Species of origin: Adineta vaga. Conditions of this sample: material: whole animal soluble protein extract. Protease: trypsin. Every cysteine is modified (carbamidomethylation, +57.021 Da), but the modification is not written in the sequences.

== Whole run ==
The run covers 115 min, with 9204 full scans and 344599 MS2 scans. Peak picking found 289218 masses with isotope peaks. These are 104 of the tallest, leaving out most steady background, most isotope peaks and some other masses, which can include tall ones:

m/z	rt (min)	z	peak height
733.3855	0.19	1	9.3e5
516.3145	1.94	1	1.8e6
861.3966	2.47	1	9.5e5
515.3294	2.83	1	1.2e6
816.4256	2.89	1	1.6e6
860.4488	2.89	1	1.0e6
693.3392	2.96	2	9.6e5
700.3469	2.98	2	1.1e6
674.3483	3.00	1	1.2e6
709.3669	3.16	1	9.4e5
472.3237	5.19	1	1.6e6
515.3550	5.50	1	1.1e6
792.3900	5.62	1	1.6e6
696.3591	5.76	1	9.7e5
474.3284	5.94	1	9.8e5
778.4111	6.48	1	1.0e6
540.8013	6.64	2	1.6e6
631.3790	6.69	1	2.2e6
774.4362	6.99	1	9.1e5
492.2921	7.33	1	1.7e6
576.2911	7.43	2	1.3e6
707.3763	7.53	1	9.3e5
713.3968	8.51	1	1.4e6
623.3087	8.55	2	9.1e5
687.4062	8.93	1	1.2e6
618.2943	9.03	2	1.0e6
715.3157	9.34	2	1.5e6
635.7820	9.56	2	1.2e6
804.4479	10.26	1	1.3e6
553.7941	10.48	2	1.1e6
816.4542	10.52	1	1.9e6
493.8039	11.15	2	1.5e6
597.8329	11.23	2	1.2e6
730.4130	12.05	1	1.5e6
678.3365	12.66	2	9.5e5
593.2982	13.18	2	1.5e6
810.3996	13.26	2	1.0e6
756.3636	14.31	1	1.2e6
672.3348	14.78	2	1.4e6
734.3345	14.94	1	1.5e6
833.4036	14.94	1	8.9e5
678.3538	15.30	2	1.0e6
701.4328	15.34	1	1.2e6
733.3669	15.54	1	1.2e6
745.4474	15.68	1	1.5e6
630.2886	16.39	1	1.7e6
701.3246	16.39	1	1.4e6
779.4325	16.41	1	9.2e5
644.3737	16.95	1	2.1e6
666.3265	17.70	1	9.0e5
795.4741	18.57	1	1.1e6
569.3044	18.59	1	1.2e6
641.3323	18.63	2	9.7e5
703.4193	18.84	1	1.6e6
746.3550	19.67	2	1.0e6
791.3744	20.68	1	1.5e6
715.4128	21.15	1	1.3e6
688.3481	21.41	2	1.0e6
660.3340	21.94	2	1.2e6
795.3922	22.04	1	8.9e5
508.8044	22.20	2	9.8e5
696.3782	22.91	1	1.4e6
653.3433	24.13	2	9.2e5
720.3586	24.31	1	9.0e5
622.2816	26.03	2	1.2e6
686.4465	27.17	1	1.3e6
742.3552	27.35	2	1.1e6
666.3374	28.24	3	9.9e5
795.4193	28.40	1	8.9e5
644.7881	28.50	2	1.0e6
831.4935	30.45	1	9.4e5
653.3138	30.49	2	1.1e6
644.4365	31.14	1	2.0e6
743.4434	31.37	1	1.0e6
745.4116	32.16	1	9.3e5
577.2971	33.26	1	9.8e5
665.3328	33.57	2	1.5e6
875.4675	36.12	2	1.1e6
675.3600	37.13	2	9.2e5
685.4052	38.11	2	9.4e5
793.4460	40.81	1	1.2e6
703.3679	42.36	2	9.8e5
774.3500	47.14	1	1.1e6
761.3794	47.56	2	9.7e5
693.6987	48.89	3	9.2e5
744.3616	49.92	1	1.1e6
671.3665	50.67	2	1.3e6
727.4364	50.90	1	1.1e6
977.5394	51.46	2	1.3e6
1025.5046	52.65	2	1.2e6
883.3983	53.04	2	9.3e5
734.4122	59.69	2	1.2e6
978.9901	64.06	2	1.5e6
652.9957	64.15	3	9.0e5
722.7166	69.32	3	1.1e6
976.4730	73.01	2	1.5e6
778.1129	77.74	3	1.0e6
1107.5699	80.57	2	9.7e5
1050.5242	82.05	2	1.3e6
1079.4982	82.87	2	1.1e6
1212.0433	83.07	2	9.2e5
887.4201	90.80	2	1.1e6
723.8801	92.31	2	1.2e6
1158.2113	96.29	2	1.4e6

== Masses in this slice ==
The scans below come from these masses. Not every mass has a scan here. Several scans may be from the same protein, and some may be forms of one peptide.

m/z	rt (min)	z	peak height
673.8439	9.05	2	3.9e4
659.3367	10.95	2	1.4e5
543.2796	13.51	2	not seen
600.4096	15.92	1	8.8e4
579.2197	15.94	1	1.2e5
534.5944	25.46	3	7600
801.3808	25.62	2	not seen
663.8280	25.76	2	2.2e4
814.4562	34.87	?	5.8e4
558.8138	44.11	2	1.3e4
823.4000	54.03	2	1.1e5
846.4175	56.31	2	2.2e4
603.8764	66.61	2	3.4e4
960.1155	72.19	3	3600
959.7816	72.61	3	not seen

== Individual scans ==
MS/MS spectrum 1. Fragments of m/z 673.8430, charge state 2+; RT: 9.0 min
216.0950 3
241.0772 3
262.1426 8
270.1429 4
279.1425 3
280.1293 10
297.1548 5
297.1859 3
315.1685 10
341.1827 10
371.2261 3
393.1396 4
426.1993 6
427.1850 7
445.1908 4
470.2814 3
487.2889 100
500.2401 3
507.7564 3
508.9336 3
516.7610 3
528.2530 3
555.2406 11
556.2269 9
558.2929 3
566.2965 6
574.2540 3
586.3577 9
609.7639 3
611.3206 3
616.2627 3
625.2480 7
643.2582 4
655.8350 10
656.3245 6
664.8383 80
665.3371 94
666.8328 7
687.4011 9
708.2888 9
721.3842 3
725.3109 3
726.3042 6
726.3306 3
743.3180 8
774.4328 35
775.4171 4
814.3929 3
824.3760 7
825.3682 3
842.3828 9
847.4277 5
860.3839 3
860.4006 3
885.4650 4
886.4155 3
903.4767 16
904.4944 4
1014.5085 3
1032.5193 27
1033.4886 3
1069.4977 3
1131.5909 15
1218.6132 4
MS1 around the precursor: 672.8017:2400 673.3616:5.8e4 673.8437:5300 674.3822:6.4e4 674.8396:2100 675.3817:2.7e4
Shortlist:
1. QSVEESTVPKDK [very high, 99%]
Source protein: 26S proteasome non-ATPase regulatory subunit 1/RPN2 N-terminal domain-containing protein (XAT740_LOCUS44515, A0A815YJ93, Adineta ricciae)
Annotated peaks: 216.0950 b2, 262.1426 y2, 297.1548 b3-H2O, 315.1685 b3, 341.1827 internal PKD, 426.1993 b4-H2O, 427.1850 b4-NH3, 445.1908 internal SVEE, 487.2889 y4, 507.7564 y9-H2O++, 516.7610 y9++, 555.2406 b5-H2O, 556.2269 b5-NH3, 566.2965 y10++, 586.3577 y5, 643.2582 b6-NH3, 664.8383 precursor-H2O++, 665.3371 precursor-NH3++, 687.4011 y6, 743.3180 b7-H2O, 774.4328 y7, 842.3828 b8-H2O, 860.4006 b8, 885.4650 y8-H2O, 903.4767 y8, 1014.5085 y9-H2O, 1032.5193 y9, 1131.5909 y10, 1218.6132 y11

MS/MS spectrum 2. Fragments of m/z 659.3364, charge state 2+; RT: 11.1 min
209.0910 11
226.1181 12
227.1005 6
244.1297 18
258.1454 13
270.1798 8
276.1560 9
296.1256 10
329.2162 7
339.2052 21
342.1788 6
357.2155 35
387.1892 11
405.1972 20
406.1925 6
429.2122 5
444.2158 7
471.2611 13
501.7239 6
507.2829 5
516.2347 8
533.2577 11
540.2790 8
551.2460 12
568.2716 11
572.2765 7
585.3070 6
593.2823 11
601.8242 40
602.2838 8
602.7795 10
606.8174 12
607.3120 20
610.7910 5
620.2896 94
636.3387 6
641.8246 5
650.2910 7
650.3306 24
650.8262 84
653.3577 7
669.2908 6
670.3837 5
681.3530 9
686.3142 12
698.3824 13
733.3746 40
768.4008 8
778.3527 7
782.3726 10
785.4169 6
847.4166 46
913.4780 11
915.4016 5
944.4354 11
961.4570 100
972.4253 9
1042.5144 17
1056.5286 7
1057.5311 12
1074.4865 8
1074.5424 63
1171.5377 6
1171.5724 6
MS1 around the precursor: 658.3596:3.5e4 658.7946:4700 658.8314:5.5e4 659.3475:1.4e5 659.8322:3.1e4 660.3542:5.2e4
Shortlist:
1. EKVNNLSQEEK [very high, 99%]
Source protein: 26S proteasome non-ATPase regulatory subunit 1/RPN2 N-terminal domain-containing protein (XAT740_LOCUS44515, A0A815YJ93, Adineta ricciae)
Annotated peaks: 258.1454 b2, 276.1560 y2, 329.2162 a3, 339.2052 b3-H2O, 342.1788 internal NNL, 357.2155 b3, 387.1892 y3-H2O, 405.1972 y3, 429.2122 internal NNLS, 471.2611 b4, 516.2347 y4-NH3, 533.2577 y4, 568.2716 b5-NH3, 585.3070 b5, 602.2838 y5-H2O, 620.2896 y5, 650.3306 precursor-H2O++, 650.8262 precursor-NH3++, 681.3530 b6-NH3, 698.3824 b6, 733.3746 y6, 768.4008 b7-NH3, 785.4169 b7, 847.4166 y7, 913.4780 b8, 944.4354 y8-NH3, 961.4570 y8, 1042.5144 b9, 1171.5724 b10

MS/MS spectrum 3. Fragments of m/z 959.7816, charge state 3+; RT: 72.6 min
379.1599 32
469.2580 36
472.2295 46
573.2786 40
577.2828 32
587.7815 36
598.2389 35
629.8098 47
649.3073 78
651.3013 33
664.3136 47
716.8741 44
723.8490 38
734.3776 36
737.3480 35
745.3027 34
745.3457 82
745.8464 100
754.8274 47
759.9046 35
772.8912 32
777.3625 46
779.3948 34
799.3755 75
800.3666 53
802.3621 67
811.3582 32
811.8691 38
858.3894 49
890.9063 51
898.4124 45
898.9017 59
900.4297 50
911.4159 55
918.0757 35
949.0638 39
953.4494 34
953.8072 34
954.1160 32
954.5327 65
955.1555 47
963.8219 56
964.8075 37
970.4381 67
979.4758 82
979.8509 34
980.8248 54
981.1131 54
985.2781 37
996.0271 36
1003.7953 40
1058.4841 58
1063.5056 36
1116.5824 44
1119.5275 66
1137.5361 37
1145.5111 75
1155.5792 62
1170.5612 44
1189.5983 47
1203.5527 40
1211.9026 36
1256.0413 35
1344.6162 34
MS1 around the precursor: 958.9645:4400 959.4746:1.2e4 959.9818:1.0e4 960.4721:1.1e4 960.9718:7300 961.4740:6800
Shortlist:
1. NSVCHTATVIANGYMLSGTTSDQFFR [high, 90%]
Source protein: 26S proteasome non-ATPase regulatory subunit 1/RPN2 N-terminal domain-containing protein (XAT740_LOCUS44515, A0A815YJ93, Adineta ricciae)
Annotated peaks: 469.2580 y3, 598.2389 b5, 629.8098 y11++, 799.3755 y6, 858.3894 b16-NH3++, 900.4297 y7, 954.1160 precursor-NH3+++, 970.4381 b9, 1058.4841 y9, 1137.5361 b11-NH3, 1145.5111 y10

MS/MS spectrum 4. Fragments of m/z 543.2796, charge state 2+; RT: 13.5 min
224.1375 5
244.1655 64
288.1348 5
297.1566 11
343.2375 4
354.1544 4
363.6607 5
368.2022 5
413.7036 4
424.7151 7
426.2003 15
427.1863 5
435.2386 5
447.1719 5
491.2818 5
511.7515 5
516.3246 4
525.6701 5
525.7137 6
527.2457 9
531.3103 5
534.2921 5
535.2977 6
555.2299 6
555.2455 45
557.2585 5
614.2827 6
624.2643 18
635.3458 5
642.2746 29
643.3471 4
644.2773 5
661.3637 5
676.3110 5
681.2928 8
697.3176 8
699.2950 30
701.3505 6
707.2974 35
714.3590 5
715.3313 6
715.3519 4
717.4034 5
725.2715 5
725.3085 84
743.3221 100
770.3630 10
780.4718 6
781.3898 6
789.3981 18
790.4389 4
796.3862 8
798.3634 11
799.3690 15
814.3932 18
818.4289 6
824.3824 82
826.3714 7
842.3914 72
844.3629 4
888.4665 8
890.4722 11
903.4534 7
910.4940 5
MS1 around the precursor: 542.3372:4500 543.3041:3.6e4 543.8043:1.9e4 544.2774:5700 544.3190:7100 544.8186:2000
Shortlist:
1. QS[Dehydrated]VEESTVPK [high, 85%]
2. anything else [very low, 15%]
Source protein: 26S proteasome non-ATPase regulatory subunit 1/RPN2 N-terminal domain-containing protein (XAT740_LOCUS44515, A0A815YJ93, Adineta ricciae)
Annotated peaks: 244.1655 y2, 297.1566 b3, 343.2375 y3, 426.2003 b4, 427.1863 internal S[Dehydrated]VEE, 447.1719 internal EEST, 527.2457 a5, 531.3103 y5, 555.2455 b5, 614.2827 a6, 624.2643 b6-H2O, 642.2746 b6, 715.3313 a7, 725.3085 b7-H2O, 743.3221 b7, 789.3981 y7, 814.3932 a8, 824.3824 b8-H2O, 842.3914 b8, 888.4665 y8

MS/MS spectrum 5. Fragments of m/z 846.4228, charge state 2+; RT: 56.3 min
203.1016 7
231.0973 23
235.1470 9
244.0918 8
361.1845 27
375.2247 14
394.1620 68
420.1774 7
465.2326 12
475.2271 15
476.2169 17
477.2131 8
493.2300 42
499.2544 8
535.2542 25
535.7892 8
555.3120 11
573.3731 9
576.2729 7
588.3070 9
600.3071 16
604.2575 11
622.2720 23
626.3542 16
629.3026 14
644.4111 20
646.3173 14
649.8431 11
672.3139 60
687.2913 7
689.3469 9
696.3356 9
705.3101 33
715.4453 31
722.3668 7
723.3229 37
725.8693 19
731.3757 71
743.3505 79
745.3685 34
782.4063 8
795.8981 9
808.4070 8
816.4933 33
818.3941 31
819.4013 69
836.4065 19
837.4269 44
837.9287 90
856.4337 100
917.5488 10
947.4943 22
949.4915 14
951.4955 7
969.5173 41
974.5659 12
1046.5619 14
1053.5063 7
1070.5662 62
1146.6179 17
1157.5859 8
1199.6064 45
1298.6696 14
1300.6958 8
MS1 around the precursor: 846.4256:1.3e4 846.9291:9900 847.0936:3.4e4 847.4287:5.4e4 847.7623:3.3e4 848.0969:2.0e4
Shortlist:
1. TEYVETIIAHCIDK [very high, 99%]
Source protein: 26S proteasome non-ATPase regulatory subunit 1/RPN2 N-terminal domain-containing protein (XAT740_LOCUS44515, A0A815YJ93, Adineta ricciae)
Annotated peaks: 203.1016 a2, 231.0973 b2, 375.2247 y3, 394.1620 b3, 465.2326 a4, 493.2300 b4, 535.2542 y4, 535.7892 y9++, 600.3071 y10++, 604.2575 b5-H2O, 622.2720 b5, 649.8431 y11++, 672.3139 y5, 705.3101 b6-H2O, 722.3668 y12-H2O++, 723.3229 b6, 731.3757 y12++, 743.3505 y6, 795.8981 y13++, 808.4070 a7, 818.3941 b7-H2O, 836.4065 b7, 856.4337 y7, 949.4915 b8, 969.5173 y8, 1070.5662 y9, 1157.5859 b10, 1199.6064 y10, 1298.6696 y11

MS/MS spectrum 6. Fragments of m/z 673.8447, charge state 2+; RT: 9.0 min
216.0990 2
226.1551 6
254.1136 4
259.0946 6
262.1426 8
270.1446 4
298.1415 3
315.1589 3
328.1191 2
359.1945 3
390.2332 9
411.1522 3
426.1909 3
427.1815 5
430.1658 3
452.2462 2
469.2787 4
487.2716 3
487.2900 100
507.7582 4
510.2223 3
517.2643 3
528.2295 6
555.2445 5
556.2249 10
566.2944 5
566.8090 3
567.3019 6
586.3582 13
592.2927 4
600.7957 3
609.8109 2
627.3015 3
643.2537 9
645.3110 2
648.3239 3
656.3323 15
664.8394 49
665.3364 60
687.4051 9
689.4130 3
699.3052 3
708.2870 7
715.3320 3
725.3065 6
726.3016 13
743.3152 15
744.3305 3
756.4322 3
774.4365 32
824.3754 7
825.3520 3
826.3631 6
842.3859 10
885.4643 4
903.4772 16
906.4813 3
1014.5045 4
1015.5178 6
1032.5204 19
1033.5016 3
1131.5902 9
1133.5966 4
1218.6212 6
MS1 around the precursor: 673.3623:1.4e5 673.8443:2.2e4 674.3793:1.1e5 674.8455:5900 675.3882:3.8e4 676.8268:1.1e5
The same precursor as scan 1 and at about the same time. The peaks in common include scan 1's y5, y6, y7, y8, y9, y10, y10++ and y11.
Shortlist:
1. QSVEESTVPKDK [very high, 99%]
Source protein: 26S proteasome non-ATPase regulatory subunit 1/RPN2 N-terminal domain-containing protein (XAT740_LOCUS44515, A0A815YJ93, Adineta ricciae)
Annotated peaks: 216.0990 b2, 226.1551 internal PK, 259.0946 internal EE, 262.1426 y2, 298.1415 b3-NH3, 390.2332 y3, 426.1909 b4-H2O, 427.1815 b4-NH3, 452.2462 y8++, 469.2787 y4-H2O, 487.2900 y4, 507.7582 y9-H2O++, 555.2445 b5-H2O, 556.2249 b5-NH3, 566.2944 y10++, 586.3582 y5, 600.7957 b11++, 609.8109 y11++, 643.2537 b6-NH3, 664.8394 precursor-H2O++, 665.3364 precursor-NH3++, 687.4051 y6, 743.3152 b7-H2O, 756.4322 y7-H2O, 774.4365 y7, 842.3859 b8-H2O, 885.4643 y8-H2O, 903.4772 y8, 1014.5045 y9-H2O, 1032.5204 y9, 1131.5902 y10, 1218.6212 y11

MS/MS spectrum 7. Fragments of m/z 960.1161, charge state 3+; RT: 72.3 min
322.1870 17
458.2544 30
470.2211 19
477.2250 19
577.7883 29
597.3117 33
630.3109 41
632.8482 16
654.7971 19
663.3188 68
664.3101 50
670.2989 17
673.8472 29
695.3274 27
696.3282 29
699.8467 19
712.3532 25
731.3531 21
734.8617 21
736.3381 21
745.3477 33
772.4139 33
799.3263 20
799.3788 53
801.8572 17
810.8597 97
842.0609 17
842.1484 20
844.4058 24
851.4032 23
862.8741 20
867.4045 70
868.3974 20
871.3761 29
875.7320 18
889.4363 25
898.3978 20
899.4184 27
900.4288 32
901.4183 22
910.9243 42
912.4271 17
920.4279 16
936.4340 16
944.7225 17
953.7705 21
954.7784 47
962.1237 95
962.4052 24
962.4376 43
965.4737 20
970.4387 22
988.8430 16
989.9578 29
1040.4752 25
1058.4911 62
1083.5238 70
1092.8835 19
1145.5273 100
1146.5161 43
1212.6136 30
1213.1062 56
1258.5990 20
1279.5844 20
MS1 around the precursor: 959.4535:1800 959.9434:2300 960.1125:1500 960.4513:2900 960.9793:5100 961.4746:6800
Relative to scan 3, the neutral mass is about 1.00 Da heavier. Recurring here: scan 3's b9, y6, y7, y9 and y10.
Shortlist:
1. NSVCHTATVIAN[Deamidated]GYMLSGTTSDQFFR [moderate, 65%]
2. anything else [very low, 35%]
Source protein: 26S proteasome non-ATPase regulatory subunit 1/RPN2 N-terminal domain-containing protein (XAT740_LOCUS44515, A0A815YJ93, Adineta ricciae), if the peptide is right
Annotated peaks: 322.1870 y2, 577.7883 b11++, 597.3117 y4, 654.7971 b13-H2O++, 695.3274 y12++, 712.3532 y5, 736.3381 b14-H2O++, 745.3477 b14++, 799.3788 y6, 801.8572 b15-H2O++, 810.8597 b15++, 862.8741 y15++, 867.4045 b16++, 871.3761 b8, 898.3978 y16++, 900.4288 y7, 910.9243 b17++, 970.4387 b9, 989.9578 b19++, 1040.4752 b20++, 1058.4911 y9, 1083.5238 b10, 1145.5273 y10, 1258.5990 y11

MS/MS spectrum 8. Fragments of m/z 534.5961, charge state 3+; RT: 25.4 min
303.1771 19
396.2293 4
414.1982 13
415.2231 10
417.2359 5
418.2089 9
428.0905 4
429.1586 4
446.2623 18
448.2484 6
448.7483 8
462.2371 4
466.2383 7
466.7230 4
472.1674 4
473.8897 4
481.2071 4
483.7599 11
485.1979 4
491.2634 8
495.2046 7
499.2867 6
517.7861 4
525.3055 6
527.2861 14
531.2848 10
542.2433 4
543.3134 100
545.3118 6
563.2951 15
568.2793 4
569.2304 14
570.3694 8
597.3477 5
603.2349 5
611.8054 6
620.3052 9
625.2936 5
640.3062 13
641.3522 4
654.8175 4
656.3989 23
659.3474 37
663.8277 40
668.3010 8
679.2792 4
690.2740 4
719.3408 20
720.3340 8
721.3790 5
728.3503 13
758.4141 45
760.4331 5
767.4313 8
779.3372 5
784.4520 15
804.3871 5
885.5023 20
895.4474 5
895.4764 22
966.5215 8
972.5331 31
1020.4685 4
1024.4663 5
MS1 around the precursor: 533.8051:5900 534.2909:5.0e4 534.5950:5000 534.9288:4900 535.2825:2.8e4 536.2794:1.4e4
Shortlist:
1. FQSDGTAHVQIDQR [very high, 99%]
Source protein: 26S proteasome non-ATPase regulatory subunit 1/RPN2 N-terminal domain-containing protein (XAT740_LOCUS44515, A0A815YJ93, Adineta ricciae)
Annotated peaks: 303.1771 y2, 418.2089 y3, 448.2484 y7++, 483.7599 y8++, 531.2848 y4, 611.8054 y11-NH3++, 620.3052 y11++, 654.8175 y12-H2O++, 659.3474 y5, 663.8277 y12++, 690.2740 b7-NH3, 719.3408 y13-NH3++, 758.4141 y6, 895.4764 y7, 966.5215 y8

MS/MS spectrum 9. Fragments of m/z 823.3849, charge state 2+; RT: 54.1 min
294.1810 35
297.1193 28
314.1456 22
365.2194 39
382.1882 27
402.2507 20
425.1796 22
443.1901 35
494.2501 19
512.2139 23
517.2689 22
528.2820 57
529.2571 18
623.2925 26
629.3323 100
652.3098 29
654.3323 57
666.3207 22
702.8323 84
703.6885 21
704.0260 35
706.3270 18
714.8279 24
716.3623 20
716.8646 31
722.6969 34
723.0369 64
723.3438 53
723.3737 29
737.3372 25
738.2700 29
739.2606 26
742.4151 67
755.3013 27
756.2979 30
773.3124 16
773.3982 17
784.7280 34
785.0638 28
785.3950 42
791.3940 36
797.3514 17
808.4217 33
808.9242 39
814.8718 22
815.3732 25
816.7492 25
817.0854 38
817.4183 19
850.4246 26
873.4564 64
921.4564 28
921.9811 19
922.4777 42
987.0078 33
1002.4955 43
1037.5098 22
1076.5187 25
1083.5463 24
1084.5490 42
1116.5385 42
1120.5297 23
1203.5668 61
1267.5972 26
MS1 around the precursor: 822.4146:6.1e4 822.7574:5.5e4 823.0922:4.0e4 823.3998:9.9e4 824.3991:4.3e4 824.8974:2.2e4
Shortlist:
1. EANQSNEMLTYAFK [very high, 99%]
Source protein: 26S proteasome non-ATPase regulatory subunit 1/RPN2 N-terminal domain-containing protein (XAT740_LOCUS44515, A0A815YJ93, Adineta ricciae)
Annotated peaks: 294.1810 y2, 297.1193 b3-H2O, 314.1456 internal ANQ, 365.2194 y3, 425.1796 b4-H2O, 443.1901 b4, 512.2139 b5-H2O, 528.2820 y4, 629.3323 y5, 666.3207 y11++, 714.8279 y12-NH3++, 723.3438 y12++, 742.4151 y6, 755.3013 b7-H2O, 773.3124 b7, 814.8718 precursor-NH3++, 815.3732 precursor-NH3++ isotope, 873.4564 y7, 1002.4955 y8, 1116.5385 y9, 1203.5668 y10

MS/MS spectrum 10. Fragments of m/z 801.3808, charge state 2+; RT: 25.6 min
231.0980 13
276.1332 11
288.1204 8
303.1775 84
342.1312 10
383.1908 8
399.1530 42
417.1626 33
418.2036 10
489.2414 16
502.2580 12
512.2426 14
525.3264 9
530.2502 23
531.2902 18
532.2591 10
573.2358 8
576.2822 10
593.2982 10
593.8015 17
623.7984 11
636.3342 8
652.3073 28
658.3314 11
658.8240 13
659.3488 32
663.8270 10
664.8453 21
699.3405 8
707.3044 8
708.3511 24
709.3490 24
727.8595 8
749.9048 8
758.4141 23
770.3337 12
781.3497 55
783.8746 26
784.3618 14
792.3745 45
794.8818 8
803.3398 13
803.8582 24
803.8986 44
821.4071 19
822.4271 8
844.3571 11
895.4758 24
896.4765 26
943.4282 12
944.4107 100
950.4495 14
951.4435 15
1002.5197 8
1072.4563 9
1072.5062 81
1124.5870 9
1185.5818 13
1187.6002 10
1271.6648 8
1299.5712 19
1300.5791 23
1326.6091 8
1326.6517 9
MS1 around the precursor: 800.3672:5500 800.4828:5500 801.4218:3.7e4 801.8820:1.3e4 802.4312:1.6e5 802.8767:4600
Same neutral mass as scan 8, at another charge and at about the same time. The peaks in common include that scan's y2, y3, y4, y5, y6, y7 and y12++.
Shortlist:
1. FQSDGTAHVQIDQR [high, 90%]
Source protein: 26S proteasome non-ATPase regulatory subunit 1/RPN2 N-terminal domain-containing protein (XAT740_LOCUS44515, A0A815YJ93, Adineta ricciae)
Annotated peaks: 276.1332 b2, 303.1775 y2, 418.2036 y3, 531.2902 y4, 659.3488 y5, 663.8270 y12++, 707.3044 b7, 727.8595 y13++, 758.4141 y6, 792.3745 precursor-H2O++, 844.3571 b8, 895.4758 y7, 896.4765 y7 isotope, 943.4282 b9, 1124.5870 y10, 1299.5712 b12, 1300.5791 b12 isotope, 1326.6517 y12

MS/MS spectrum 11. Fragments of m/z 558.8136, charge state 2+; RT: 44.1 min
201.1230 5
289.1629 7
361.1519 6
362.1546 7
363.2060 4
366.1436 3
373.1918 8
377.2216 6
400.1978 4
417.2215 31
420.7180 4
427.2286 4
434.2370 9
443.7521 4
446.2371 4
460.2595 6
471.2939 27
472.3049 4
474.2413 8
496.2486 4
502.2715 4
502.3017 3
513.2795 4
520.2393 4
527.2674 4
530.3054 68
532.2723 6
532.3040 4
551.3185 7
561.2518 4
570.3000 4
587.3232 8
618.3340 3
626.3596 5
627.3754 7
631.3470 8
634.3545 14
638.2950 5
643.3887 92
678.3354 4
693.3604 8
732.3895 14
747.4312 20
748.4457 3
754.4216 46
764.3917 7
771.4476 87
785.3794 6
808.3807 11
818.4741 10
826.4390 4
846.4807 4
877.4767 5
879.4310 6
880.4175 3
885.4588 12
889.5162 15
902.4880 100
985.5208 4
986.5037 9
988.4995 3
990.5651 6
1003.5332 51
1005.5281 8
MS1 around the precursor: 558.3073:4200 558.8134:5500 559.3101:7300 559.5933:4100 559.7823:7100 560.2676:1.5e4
Shortlist:
1. ITMQLLQNR [very high, 99%]
Source protein: 26S proteasome non-ATPase regulatory subunit 1/RPN2 N-terminal domain-containing protein (XAT740_LOCUS44515, A0A815YJ93, Adineta ricciae)
Annotated peaks: 289.1629 y2, 361.1519 internal TMQ, 373.1918 internal MQL, 400.1978 y3-NH3, 417.2215 y3, 474.2413 b4, 502.2715 y8++, 513.2795 y4-NH3, 530.3054 y4, 570.3000 b5-NH3, 587.3232 b5, 626.3596 y5-NH3, 643.3887 y5, 754.4216 y6-NH3, 771.4476 y6, 885.4588 y7-NH3, 902.4880 y7, 985.5208 y8-H2O, 986.5037 y8-NH3, 1003.5332 y8

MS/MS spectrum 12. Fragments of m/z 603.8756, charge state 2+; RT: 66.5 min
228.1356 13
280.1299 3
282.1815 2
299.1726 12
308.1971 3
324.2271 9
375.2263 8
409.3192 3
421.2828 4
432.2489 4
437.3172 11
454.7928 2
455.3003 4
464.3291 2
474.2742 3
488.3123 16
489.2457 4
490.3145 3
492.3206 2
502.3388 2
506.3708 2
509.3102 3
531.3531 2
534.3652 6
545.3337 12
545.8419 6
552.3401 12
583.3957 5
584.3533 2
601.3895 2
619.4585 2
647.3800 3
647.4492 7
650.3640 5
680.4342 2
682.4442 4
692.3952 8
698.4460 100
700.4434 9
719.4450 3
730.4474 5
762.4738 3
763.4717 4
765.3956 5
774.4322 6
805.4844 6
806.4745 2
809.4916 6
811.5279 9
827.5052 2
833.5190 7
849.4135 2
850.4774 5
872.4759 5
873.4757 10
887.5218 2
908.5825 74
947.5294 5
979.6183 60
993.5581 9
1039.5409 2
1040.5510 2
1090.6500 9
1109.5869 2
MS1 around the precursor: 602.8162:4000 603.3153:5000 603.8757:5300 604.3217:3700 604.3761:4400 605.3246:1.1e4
Shortlist:
1. VQAPIPIILDK [very high, 99%]
Source protein: 26S proteasome non-ATPase regulatory subunit 1/RPN2 N-terminal domain-containing protein (XAT740_LOCUS44515, A0A815YJ93, Adineta ricciae)
Annotated peaks: 228.1356 b2, 282.1815 internal API, 299.1726 b3, 308.1971 internal PIP, 324.2271 internal IPI, 375.2263 y3, 421.2828 internal PIPI, 454.7928 y8++, 488.3123 y4, 490.3145 y9++, 509.3102 b5, 534.3652 internal PIPII, 545.3337 y10-H2O++, 552.3401 internal PIILD, 601.3895 y5, 647.4492 internal PIPIIL, 680.4342 y6-H2O, 698.4460 y6, 719.4450 b7, 811.5279 y7, 908.5825 y8, 979.6183 y9, 1090.6500 y10-NH3

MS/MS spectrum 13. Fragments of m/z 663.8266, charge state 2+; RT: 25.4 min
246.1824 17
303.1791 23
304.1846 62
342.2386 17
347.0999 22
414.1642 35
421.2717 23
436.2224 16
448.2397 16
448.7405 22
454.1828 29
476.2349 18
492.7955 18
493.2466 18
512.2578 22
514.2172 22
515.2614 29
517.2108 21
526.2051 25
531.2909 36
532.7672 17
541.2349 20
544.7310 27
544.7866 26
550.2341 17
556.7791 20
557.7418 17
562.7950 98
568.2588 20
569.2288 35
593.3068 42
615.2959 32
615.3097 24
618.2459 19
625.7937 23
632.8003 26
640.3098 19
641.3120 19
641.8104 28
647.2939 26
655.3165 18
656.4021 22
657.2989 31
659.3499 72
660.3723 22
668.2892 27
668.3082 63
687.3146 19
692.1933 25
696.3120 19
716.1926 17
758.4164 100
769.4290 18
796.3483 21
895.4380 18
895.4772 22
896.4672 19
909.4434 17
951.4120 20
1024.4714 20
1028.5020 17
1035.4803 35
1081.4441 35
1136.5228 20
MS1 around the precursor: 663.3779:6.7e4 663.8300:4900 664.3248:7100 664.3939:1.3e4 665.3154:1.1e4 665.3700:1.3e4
Against scan 10, this peptide measures about 275.11 Da lighter. The peaks in common include scan 10's y2, y4, y5, y6 and y7. Moved by the same mass: scan 10's b9 to 668.3082 (b7 here), b12 to 1024.4714 (b10 here).
Shortlist:
1. SDGTAHVQIDQR [very high, 99%]
Source protein: 26S proteasome non-ATPase regulatory subunit 1/RPN2 N-terminal domain-containing protein (XAT740_LOCUS44515, A0A815YJ93, Adineta ricciae)
Annotated peaks: 303.1791 y2, 414.1642 b5-H2O, 448.2397 y7++, 531.2909 y4, 541.2349 a6, 562.7950 y10++, 568.2588 b11-NH3++, 569.2288 b6, 640.3098 a7, 655.3165 precursor-NH3++, 659.3499 y5, 668.3082 b7, 758.4164 y6, 796.3483 b8, 895.4772 y7, 909.4434 b9, 1024.4714 b10

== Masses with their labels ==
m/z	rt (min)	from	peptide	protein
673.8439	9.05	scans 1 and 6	QSVEESTVPKDK	26S proteasome non-ATPase regulatory subunit 1/RPN2 N-terminal domain-containing protein (A0A815YJ93)
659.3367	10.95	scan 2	EKVNNLSQEEK	26S proteasome non-ATPase regulatory subunit 1/RPN2 N-terminal domain-containing protein (A0A815YJ93)
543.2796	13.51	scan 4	QS[Dehydrated]VEESTVPK	26S proteasome non-ATPase regulatory subunit 1/RPN2 N-terminal domain-containing protein (A0A815YJ93)
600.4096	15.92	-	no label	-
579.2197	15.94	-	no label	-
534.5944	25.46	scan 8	FQSDGTAHVQIDQR	26S proteasome non-ATPase regulatory subunit 1/RPN2 N-terminal domain-containing protein (A0A815YJ93)
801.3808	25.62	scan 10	FQSDGTAHVQIDQR	26S proteasome non-ATPase regulatory subunit 1/RPN2 N-terminal domain-containing protein (A0A815YJ93)
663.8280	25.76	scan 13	SDGTAHVQIDQR	26S proteasome non-ATPase regulatory subunit 1/RPN2 N-terminal domain-containing protein (A0A815YJ93)
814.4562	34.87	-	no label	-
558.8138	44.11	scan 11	ITMQLLQNR	26S proteasome non-ATPase regulatory subunit 1/RPN2 N-terminal domain-containing protein (A0A815YJ93)
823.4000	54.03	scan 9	EANQSNEMLTYAFK	26S proteasome non-ATPase regulatory subunit 1/RPN2 N-terminal domain-containing protein (A0A815YJ93)
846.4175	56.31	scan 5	TEYVETIIAHCIDK	26S proteasome non-ATPase regulatory subunit 1/RPN2 N-terminal domain-containing protein (A0A815YJ93)
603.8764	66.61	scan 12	VQAPIPIILDK	26S proteasome non-ATPase regulatory subunit 1/RPN2 N-terminal domain-containing protein (A0A815YJ93)
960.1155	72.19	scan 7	NSVCHTATVIAN[Deamidated]GYMLSGTTSDQFFR (uncertain)	26S proteasome non-ATPase regulatory subunit 1/RPN2 N-terminal domain-containing protein (A0A815YJ93), if the peptide is right
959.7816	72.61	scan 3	NSVCHTATVIANGYMLSGTTSDQFFR	26S proteasome non-ATPase regulatory subunit 1/RPN2 N-terminal domain-containing protein (A0A815YJ93)

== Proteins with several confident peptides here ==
- Scans 1, 2, 3, 4, 5, 6, 8, 9, 10, 11, 12 and 13: 10 peptides of 26S proteasome non-ATPase regulatory subunit 1/RPN2 N-terminal domain-containing protein (XAT740_LOCUS44515, A0A815YJ93, Adineta ricciae). These scans cover residues 97-110, 119-132, 172-194, 275-285, 310-321, 330-340 and 386-411 of its 654 residues. Scan 7 may belong here too.